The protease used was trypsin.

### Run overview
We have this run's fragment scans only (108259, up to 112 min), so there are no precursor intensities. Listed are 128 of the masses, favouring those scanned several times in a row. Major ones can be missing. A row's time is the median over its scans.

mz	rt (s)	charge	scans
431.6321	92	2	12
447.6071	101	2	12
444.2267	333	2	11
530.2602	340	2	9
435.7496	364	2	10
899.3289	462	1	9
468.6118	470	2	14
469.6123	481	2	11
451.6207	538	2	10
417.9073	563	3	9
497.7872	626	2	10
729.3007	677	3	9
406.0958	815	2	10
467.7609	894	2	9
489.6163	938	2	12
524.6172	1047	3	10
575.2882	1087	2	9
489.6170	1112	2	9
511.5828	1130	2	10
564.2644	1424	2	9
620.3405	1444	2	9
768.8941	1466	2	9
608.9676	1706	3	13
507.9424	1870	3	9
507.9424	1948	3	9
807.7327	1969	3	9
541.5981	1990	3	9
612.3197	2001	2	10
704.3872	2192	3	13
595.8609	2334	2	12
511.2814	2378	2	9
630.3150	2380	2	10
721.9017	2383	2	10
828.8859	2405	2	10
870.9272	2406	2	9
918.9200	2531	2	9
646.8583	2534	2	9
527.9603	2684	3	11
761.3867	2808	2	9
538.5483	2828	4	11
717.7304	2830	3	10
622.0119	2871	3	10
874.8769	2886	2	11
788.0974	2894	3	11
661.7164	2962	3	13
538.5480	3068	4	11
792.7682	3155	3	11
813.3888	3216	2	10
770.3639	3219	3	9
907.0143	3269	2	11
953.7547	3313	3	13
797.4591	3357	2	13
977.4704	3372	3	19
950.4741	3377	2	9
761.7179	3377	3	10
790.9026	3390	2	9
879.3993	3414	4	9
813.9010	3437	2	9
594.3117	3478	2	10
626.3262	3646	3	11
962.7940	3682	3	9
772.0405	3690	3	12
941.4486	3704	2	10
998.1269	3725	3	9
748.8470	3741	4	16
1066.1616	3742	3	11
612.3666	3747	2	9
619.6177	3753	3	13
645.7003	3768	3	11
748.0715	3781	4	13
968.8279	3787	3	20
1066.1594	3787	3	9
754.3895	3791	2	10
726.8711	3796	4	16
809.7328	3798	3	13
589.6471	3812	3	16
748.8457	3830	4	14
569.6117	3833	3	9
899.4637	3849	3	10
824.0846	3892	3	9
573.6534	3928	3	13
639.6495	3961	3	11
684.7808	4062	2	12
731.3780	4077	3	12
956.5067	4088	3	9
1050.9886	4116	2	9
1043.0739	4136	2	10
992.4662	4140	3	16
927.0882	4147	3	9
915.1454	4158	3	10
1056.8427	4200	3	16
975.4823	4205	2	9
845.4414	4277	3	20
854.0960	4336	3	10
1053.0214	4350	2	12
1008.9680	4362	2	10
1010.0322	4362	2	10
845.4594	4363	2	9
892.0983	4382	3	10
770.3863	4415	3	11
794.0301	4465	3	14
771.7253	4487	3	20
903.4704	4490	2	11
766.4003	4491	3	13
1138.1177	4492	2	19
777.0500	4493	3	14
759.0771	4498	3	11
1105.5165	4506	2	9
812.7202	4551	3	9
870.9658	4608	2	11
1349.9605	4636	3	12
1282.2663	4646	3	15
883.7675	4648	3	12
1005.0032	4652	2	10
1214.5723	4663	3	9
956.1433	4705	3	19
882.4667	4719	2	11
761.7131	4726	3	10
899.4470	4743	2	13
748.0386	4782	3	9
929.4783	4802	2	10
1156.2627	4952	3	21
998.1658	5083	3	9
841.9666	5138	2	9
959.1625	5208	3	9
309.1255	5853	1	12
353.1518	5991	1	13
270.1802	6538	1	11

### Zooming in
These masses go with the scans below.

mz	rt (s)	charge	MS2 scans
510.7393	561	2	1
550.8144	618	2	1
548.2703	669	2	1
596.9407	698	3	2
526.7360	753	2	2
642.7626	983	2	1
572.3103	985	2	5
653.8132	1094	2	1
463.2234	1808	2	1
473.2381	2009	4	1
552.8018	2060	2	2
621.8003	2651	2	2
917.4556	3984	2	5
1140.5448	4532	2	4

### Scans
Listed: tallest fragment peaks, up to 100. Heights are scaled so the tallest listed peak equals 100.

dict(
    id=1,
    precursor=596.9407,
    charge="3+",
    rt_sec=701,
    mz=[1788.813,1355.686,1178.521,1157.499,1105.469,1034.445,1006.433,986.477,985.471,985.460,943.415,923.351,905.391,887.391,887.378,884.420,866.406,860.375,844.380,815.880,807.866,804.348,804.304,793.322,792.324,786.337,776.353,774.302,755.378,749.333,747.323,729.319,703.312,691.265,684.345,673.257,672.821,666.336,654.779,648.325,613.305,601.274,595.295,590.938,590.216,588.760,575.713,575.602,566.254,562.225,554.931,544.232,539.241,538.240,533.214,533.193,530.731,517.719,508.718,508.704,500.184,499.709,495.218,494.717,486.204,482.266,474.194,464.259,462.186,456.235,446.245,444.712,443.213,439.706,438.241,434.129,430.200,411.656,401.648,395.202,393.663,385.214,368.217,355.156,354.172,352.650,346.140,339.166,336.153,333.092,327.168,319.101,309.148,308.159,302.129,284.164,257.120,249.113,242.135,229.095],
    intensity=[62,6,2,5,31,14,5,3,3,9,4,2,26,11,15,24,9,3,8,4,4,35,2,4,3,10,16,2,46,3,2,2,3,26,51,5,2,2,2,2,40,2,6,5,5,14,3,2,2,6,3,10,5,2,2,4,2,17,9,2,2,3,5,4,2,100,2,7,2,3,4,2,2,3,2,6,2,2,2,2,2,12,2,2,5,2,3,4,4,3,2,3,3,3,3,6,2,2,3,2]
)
Putative peptide: TGC(cam)DKEITEAAMPTHK [high]
Identified fragments: 482.266 y4 | 1788.813 precursor | 684.345 y6 | 755.378 y7 | 613.305 y5 | 804.348 b7 | 1105.469 b10 | 691.265 b6 | 905.391 b8 | 884.420 y8 | 517.719 b9(2+) | 776.353 a7 | 1034.445 b9 | 588.760 b11(2+) | 385.214 y3 | 887.391 b8-H2O | 544.232 b10-H2O(2+) | 786.337 b7-H2O | 508.718 b9-H2O(2+) | 866.406 y8-H2O | 844.380 y15(2+) | 464.259 y4-H2O | 1355.686 y12 | 434.129 b4 | 284.164 y2 | 562.225 b5 | 595.295 y5-H2O | 590.938 precursor-H2O(3+) | 673.257 b6-H2O | 815.880 y14(2+) | 533.193 internal-C(cam)DKE | 319.101 b3 | 986.477 y9+i | 985.471 y9 | 346.140 b6(2+) | 666.336 y6-H2O

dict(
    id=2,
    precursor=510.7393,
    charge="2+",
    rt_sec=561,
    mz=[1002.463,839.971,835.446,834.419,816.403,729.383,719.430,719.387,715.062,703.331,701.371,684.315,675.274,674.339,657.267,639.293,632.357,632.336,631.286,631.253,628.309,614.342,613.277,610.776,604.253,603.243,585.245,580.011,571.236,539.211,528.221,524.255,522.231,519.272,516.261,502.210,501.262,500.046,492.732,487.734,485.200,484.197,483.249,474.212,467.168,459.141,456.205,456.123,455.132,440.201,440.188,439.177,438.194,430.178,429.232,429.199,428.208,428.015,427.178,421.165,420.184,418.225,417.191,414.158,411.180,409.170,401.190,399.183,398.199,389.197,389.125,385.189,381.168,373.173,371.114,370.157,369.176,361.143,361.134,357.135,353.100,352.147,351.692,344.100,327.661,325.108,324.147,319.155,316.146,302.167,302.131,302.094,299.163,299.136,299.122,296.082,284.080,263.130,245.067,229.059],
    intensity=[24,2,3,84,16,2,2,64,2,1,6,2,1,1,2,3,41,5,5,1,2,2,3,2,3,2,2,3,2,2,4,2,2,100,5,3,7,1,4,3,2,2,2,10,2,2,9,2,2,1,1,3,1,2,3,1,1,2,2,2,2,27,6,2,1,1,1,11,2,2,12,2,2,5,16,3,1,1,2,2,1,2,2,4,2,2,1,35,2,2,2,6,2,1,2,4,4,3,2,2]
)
Putative peptide: GEDSITVDGK [high]
Identified fragments: 519.272 y5 | 834.419 y8 | 719.387 y7 | 632.357 y6 | 319.155 y3 | 418.225 y4 | 371.114 b4-H2O | 816.403 y8-H2O | 389.125 b4 | 474.212 a5 | 501.262 y5-H2O | 701.371 y7-H2O | 302.094 b3 | 417.191 internal-DSIT | 502.210 b5 | 429.232 internal-ITVD | 684.315 b7-H2O | 302.131 y3-NH3 | 302.167 internal-SIT | 585.245 b6-H2O | 361.134 a4 | 316.146 internal-DSI | 484.197 b5-H2O | 614.342 y6-H2O

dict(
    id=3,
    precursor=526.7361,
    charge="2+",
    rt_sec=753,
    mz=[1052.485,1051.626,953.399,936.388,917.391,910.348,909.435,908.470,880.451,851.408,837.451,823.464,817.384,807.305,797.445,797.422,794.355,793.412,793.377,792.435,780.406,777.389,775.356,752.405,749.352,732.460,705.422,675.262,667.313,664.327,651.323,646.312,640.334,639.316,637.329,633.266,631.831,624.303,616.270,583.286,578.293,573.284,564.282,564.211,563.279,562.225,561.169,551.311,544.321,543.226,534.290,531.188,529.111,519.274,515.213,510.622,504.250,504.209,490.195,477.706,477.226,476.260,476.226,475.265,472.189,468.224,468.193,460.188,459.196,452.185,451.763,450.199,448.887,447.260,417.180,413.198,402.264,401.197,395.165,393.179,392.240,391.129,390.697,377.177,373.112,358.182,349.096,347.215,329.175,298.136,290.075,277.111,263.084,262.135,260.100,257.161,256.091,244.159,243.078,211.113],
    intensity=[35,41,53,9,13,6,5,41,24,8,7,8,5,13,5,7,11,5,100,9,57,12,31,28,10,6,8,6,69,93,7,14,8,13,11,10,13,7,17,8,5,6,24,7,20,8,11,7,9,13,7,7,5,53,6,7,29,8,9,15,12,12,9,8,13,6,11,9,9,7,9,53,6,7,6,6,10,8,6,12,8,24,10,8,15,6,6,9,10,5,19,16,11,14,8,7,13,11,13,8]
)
Putative peptide: VC(cam)ETIGMDK [high]
Identified fragments: 793.377 y7 | 664.327 y6 | 953.399 y8 | 450.199 y4 | 775.356 y7-H2O | 391.129 internal-C(cam)ET | 563.279 y5 | 262.135 y2 | 646.312 y6-H2O | 472.189 b4-H2O | 393.179 y3 | 468.193 y8-H2O(2+) | 490.195 b4 | 936.388 y8-NH3 | 260.100 b2 | 504.209 internal-C(cam)ETI | 417.180 internal-IGMD

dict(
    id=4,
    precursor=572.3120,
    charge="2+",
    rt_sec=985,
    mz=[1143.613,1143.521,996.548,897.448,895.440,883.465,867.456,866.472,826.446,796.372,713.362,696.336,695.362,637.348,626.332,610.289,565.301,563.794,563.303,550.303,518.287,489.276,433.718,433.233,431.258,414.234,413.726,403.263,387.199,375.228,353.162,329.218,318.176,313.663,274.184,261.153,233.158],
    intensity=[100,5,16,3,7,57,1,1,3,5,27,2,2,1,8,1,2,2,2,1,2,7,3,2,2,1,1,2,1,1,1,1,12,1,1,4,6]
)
Putative peptide: FIGLSHNTVR [high]
Identified fragments: 1143.613 precursor | 883.465 y8 | 713.362 y6 | 996.548 y9 | 318.176 b3 | 626.332 y5 | 489.276 y4 | 233.158 a2 | 261.153 b2 | 826.446 y7 | 433.718 y8-NH3(2+) | 696.336 y6-NH3 | 433.233 y8-H2O(2+) | 563.303 precursor-H2O(2+) | 431.258 b4 | 563.794 precursor-NH3(2+) | 403.263 a4 | 518.287 b5 | 695.362 y6-H2O | 274.184 y2 | 375.228 y3 | 637.348 b6-H2O | 313.663 y5(2+) | 413.726 y7(2+)

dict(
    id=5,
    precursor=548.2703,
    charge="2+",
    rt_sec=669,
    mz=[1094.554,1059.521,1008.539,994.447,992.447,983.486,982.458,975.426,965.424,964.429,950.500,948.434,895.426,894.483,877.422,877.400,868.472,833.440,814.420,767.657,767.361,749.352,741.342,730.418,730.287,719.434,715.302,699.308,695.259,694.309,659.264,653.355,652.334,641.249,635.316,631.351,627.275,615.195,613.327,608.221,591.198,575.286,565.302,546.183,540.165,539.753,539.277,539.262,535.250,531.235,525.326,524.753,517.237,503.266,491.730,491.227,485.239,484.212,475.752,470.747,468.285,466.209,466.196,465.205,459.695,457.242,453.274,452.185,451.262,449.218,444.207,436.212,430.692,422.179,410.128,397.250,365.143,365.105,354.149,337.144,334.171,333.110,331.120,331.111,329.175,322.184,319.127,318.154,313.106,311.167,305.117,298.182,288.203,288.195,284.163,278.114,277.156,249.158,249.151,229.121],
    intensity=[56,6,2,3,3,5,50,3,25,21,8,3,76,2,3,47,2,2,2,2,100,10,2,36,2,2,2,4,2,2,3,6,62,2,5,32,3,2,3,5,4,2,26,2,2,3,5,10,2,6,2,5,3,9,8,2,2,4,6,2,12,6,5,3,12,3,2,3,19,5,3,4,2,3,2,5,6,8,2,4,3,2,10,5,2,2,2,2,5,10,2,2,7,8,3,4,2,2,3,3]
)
Putative peptide: LSQDSNYIR [high]
Identified fragments: 767.361 y6 | 895.426 y7 | 652.334 y5 | 982.458 y8 | 565.302 y4 | 965.424 y8-NH3 | 964.429 y8-H2O | 451.262 y3 | 311.167 b3-H2O | 331.120 internal-SQD | 749.352 y6-H2O | 491.730 y8(2+) | 288.203 y2 | 365.143 internal-SNY | 531.235 b5 | 539.277 precursor-H2O(2+) | 635.316 y5-NH3 | 539.753 precursor-NH3(2+) | 444.207 b4 | 627.275 b6-H2O | 877.422 y7-H2O | 318.154 y5-NH3(2+) | 329.175 b3

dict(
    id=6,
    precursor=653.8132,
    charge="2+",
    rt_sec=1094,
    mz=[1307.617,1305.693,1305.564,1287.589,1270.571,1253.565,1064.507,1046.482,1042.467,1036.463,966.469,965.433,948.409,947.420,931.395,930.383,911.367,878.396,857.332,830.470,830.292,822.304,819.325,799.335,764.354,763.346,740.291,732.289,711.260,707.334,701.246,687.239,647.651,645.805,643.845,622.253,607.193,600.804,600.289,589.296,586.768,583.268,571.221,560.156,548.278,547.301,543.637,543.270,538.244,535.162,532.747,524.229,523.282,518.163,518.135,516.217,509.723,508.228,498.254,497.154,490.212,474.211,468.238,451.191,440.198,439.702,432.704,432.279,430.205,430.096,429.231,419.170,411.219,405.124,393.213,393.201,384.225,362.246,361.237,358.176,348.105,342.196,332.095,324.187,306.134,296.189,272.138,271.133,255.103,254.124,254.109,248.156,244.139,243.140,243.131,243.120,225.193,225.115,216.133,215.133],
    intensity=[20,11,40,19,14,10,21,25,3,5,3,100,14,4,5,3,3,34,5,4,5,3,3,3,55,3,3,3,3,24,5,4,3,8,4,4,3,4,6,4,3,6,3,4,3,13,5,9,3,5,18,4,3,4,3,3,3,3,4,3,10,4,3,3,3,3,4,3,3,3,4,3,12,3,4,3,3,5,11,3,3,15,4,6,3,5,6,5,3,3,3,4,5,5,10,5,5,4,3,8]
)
Putative peptide: ELVSNGC(cam)DAITK [high]
Identified fragments: 965.433 y9 | 764.354 y7 | 878.396 y8 | 1046.482 y10-H2O | 707.334 y6 | 1064.507 y10 | 532.747 y10(2+) | 342.196 b3 | 948.409 y9-NH3 | 547.301 y5 | 411.219 b4-H2O | 361.237 y3 | 243.131 b2 | 543.270 b5 | 215.133 a2 | 324.187 b3-H2O | 600.289 b6 | 583.268 b6-NH3 | 857.332 b8-H2O | 429.231 b4 | 524.229 y10-NH3(2+) | 474.211 y9-H2O(2+) | 589.296 y11(2+) | 248.156 y2 | 947.420 y9-H2O | 439.702 y8(2+) | 432.279 y4 | 1042.467 b10-NH3

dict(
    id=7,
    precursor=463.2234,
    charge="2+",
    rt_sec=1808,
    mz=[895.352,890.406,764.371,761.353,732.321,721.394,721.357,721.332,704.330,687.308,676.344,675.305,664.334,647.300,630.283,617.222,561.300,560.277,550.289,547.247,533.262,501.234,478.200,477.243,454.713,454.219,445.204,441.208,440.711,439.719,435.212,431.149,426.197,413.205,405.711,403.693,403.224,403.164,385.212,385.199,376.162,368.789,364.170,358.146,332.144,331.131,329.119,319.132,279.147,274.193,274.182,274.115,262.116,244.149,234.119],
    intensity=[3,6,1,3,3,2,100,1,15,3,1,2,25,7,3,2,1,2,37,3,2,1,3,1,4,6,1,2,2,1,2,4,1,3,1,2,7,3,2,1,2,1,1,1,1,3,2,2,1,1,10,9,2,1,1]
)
Putative peptide: GFGNFEVR [high]
Identified fragments: 721.357 y6 | 550.289 y4 | 664.334 y5 | 704.330 y6-NH3 | 274.182 y2 | 403.224 y3 | 647.300 y5-NH3 | 454.219 precursor-H2O(2+) | 454.713 precursor-NH3(2+) | 385.212 y3-H2O | 533.262 y4-NH3 | 376.162 b4 | 262.116 b3 | 426.197 y7-NH3(2+) | 358.146 b4-H2O | 234.119 a3

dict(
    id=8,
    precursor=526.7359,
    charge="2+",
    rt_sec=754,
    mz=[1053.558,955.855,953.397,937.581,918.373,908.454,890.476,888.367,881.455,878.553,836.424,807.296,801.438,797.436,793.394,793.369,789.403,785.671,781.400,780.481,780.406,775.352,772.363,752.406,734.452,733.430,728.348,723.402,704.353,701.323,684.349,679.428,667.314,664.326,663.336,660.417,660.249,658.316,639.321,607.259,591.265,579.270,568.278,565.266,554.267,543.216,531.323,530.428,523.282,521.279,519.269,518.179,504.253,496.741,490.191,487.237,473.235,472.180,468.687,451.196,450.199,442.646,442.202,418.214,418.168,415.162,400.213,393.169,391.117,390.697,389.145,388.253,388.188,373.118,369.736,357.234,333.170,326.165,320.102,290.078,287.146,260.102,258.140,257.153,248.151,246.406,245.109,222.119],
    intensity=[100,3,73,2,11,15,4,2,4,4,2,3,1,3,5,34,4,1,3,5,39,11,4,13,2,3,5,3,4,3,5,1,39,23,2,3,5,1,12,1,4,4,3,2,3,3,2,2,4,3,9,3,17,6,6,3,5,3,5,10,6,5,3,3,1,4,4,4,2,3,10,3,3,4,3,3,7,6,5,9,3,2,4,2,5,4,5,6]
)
The same precursor as scan 3 and at about the same time. Shared peaks include scan 3's b2, b4, y4, y6, y7 and y8.
Putative peptide: VC(cam)ETIGMDK [fairly high]
Identified fragments: 953.397 y8 | 793.369 y7 | 664.326 y6 | 775.352 y7-H2O | 389.145 b3 | 450.199 y4 | 490.191 b4 | 245.109 y2-NH3 | 468.687 y8-NH3(2+) | 472.180 b4-H2O | 260.102 b2

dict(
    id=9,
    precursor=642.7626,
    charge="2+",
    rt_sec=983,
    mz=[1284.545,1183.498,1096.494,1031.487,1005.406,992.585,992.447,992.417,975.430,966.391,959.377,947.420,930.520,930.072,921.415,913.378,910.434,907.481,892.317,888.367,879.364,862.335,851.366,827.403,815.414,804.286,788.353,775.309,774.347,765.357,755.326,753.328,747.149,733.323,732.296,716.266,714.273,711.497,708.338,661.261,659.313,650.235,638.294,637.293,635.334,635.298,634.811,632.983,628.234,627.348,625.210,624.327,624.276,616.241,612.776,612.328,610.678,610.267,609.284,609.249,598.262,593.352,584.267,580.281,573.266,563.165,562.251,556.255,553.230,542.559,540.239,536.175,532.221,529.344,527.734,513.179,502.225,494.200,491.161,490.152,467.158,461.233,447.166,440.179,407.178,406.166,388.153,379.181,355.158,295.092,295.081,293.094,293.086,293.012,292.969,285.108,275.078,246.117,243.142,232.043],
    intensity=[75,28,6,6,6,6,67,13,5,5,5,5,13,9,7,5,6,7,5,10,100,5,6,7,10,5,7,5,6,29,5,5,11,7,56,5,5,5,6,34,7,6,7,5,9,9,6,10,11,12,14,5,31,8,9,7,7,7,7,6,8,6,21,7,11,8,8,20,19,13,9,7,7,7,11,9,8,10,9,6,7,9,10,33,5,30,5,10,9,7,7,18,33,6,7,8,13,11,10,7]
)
Putative peptide: NKEC(cam)EAFIC(cam)N [high]
Identified fragments: 879.364 b7 | 992.447 b8 | 732.296 b6 | 661.261 b5 | 440.179 b7(2+) | 624.276 y5 | 293.094 y2 | 275.078 y2-H2O | 243.142 b2 | 355.158 b3-NH3 | 532.221 b4 | 851.366 a7 | 862.335 b7-NH3 | 714.273 b6-H2O | 753.328 y6 | 975.430 b8-NH3

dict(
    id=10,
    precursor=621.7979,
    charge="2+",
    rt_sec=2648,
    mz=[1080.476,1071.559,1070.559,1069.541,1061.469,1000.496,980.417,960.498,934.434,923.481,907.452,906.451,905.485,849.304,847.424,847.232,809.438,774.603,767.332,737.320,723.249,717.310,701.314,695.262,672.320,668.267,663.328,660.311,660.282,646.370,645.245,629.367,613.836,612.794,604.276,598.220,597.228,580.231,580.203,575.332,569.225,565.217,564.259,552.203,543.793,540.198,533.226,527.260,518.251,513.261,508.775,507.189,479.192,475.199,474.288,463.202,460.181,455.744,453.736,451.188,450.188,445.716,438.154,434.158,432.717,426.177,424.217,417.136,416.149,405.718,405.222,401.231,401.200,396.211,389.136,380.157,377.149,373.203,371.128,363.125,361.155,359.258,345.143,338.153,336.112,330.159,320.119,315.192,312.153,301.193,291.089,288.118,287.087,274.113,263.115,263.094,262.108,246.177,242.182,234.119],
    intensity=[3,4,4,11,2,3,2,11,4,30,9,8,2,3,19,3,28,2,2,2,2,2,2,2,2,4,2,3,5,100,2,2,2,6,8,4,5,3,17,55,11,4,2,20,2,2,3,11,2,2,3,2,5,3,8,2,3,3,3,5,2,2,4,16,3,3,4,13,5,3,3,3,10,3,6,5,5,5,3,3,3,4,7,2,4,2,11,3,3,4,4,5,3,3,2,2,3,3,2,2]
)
Putative peptide: GDFNYATDLVK [high]
Identified fragments: 646.370 y6 | 575.332 y5 | 923.481 y8 | 809.438 y7 | 580.203 b5-NH3 | 434.158 b4 | 417.136 b4-NH3 | 527.260 y9-NH3(2+) | 320.119 b3 | 401.200 internal-ATDL | 907.452 y8-NH3+i | 906.451 y8-NH3 | 474.288 y4 | 612.794 precursor-H2O(2+) | 597.228 b5 | 416.149 b4-H2O | 288.118 internal-ATD | 668.267 b6 | 1071.559 y9+i | 1070.559 y9 | 359.258 y3 | 405.222 y7(2+) | 396.211 y7-H2O(2+) | 246.177 y2 | 453.736 y8-NH3(2+) | 905.485 y8-H2O | 980.417 b9-NH3

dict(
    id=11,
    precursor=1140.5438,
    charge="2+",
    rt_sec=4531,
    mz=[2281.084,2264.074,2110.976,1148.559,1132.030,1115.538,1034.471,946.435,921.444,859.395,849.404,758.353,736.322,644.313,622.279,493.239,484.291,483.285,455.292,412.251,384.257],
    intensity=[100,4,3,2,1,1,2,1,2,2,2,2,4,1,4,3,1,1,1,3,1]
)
Putative peptide: GLGLAAC(cam)DTSSVLDALNEC(cam)VSK [fairly high]
Identified fragments: 736.322 y6 | 622.279 y5 | 493.239 y4 | 412.251 b5 | 758.353 b8 | 859.395 b9 | 1148.559 y10 | 849.404 y7 | 946.435 b10 | 1132.030 precursor-NH3(2+) | 384.257 a5 | 483.285 b6 | 455.292 a6

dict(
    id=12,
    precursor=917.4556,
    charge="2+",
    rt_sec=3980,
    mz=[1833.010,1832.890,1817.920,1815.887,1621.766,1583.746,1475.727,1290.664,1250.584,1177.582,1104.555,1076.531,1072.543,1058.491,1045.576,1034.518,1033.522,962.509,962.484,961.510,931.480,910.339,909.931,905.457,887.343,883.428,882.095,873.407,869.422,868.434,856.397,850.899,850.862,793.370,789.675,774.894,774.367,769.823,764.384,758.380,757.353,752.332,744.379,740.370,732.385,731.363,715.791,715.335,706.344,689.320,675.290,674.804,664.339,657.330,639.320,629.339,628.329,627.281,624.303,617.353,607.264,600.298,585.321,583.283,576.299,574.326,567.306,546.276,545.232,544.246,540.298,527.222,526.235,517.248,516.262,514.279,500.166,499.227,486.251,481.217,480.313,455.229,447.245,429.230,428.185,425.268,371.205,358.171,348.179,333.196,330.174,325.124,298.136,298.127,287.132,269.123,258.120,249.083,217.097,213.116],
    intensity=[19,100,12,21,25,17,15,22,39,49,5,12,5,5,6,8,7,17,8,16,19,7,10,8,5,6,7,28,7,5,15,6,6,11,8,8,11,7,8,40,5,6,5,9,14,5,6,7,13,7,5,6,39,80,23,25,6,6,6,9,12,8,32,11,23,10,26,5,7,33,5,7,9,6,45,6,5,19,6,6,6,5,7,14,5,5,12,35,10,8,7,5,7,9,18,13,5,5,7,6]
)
Putative peptide: ASQAWLTDPTVFEVNR [fairly high]
Identified fragments: 657.330 b6 | 1177.582 y10 | 758.380 b7 | 664.339 y5 | 358.171 b4 | 544.246 b5 | 873.407 b8 | 629.339 a6 | 639.320 b6-H2O | 1290.664 y11 | 287.132 b3 | 962.509 y8+i | 961.510 y8 | 269.123 b3-H2O | 1076.531 y9 | 371.205 y3-NH3 | 740.370 b7-H2O | 526.235 b5-H2O | 330.174 a4 | 527.222 b5-NH3

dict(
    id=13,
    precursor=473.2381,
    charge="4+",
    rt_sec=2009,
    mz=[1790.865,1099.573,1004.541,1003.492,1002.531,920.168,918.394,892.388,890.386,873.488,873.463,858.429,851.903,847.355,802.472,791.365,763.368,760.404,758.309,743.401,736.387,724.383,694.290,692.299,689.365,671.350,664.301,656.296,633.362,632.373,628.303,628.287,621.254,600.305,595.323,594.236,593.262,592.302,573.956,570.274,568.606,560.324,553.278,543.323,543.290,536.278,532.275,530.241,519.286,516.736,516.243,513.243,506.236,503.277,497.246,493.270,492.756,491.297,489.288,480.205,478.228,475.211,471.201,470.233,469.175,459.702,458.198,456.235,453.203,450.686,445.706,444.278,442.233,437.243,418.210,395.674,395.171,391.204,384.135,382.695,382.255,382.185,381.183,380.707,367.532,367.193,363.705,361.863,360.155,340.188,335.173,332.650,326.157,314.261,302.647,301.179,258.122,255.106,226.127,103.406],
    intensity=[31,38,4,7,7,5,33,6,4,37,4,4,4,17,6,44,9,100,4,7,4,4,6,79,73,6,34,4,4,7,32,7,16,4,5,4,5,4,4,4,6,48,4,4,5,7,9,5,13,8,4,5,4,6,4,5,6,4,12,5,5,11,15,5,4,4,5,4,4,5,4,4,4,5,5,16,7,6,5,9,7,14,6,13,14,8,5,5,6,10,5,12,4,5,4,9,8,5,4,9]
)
Putative peptide: unassigned

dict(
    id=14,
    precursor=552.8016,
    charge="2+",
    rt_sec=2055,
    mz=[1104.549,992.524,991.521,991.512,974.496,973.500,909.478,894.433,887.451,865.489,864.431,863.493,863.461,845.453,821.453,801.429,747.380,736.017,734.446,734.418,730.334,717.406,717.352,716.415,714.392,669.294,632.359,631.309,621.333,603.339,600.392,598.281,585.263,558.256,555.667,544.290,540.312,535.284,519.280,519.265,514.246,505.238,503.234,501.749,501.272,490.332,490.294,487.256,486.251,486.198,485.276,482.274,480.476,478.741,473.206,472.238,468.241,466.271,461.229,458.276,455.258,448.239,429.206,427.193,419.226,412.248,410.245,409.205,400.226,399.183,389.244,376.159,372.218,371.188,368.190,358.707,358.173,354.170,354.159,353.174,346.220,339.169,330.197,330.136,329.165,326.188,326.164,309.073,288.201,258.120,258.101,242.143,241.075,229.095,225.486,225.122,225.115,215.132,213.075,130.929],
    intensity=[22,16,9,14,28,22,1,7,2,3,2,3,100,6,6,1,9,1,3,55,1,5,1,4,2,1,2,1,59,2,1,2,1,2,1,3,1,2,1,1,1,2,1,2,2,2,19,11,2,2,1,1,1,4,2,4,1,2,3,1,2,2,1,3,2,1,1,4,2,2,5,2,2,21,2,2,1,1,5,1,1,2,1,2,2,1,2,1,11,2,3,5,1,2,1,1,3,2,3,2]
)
Putative peptide: IQEIMTTLR [high]
Identified fragments: 863.461 y7 | 621.333 y5 | 734.418 y6 | 974.496 y8-NH3 | 973.500 y8-H2O | 371.188 b3 | 490.294 y4 | 288.201 y2 | 487.256 y8-H2O(2+) | 991.521 y8 | 845.453 y7-H2O | 242.143 b2 | 389.244 y3 | 354.159 b3-NH3 | 716.415 y6-H2O | 544.290 precursor-NH3(2+) | 598.281 b5-NH3 | 358.707 y6-H2O(2+) | 372.218 y3-NH3 | 225.122 b2-NH3 | 353.174 b3-H2O

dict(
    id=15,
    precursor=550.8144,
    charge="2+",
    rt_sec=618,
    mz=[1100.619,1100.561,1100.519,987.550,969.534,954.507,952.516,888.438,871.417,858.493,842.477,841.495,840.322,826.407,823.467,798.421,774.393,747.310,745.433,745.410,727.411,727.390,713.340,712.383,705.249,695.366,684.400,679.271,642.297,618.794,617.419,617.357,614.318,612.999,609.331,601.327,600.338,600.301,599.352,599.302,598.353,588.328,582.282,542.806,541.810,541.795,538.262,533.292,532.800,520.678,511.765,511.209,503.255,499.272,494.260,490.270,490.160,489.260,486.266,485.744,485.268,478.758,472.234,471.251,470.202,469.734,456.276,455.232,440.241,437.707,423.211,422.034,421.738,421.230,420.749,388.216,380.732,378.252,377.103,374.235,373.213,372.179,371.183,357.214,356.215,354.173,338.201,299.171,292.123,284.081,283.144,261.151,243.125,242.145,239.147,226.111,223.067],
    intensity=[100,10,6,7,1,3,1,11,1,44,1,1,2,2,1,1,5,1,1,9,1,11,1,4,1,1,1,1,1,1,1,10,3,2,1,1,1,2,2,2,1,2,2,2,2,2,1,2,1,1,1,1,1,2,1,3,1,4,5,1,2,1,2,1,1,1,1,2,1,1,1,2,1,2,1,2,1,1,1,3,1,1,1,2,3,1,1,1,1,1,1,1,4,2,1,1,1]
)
Putative peptide: LEIQKDINK [high]
Identified fragments: 1100.619 precursor | 858.493 y7 | 727.390 b6 | 617.357 y5 | 745.410 y6 | 987.550 y8 | 489.260 y4 | 374.235 y3 | 356.215 b3 | 954.507 b8 | 472.234 y4-NH3 | 485.268 y8-H2O(2+) | 357.214 y3-NH3 | 541.810 precursor-H2O(2+) | 421.230 y7-NH3(2+) | 599.352 y5-H2O | 471.251 y4-H2O | 823.467 b7-NH3 | 420.749 b7(2+) | 373.213 y6(2+) | 338.201 b3-H2O | 261.151 y2 | 969.534 y8-H2O | 600.338 y5-NH3 | 727.411 y6-H2O

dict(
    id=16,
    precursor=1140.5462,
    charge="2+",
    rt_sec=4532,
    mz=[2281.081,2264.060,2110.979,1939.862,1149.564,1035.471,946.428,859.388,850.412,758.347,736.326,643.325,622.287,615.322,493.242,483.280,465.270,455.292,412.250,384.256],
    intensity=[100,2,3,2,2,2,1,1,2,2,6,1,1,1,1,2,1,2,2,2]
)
The same precursor as scan 11 and at about the same time. Shared peaks include that scan's b5, b8, b9, b10, y4, y5 and y6.
Putative peptide: GLGLAAC(cam)DTSSVLDALNEC(cam)VSK [fairly high]
Identified fragments: 736.326 y6 | 758.347 b8 | 1035.471 y9 | 412.250 b5 | 1939.862 y18 | 643.325 b7 | 859.388 b9 | 946.428 b10 | 615.322 a7 | 622.287 y5 | 493.242 y4

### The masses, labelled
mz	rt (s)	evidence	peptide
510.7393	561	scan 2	GEDSITVDGK
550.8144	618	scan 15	LEIQKDINK
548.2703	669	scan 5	LSQDSNYIR
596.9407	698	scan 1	TGC(cam)DKEITEAAMPTHK
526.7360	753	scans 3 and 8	VC(cam)ETIGMDK
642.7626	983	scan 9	NKEC(cam)EAFIC(cam)N
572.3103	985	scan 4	FIGLSHNTVR
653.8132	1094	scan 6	ELVSNGC(cam)DAITK
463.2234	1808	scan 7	GFGNFEVR
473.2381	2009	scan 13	unassigned
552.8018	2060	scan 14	IQEIMTTLR
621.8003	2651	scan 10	GDFNYATDLVK
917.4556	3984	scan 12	ASQAWLTDPTVFEVNR
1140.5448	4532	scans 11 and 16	GLGLAAC(cam)DTSSVLDALNEC(cam)VSK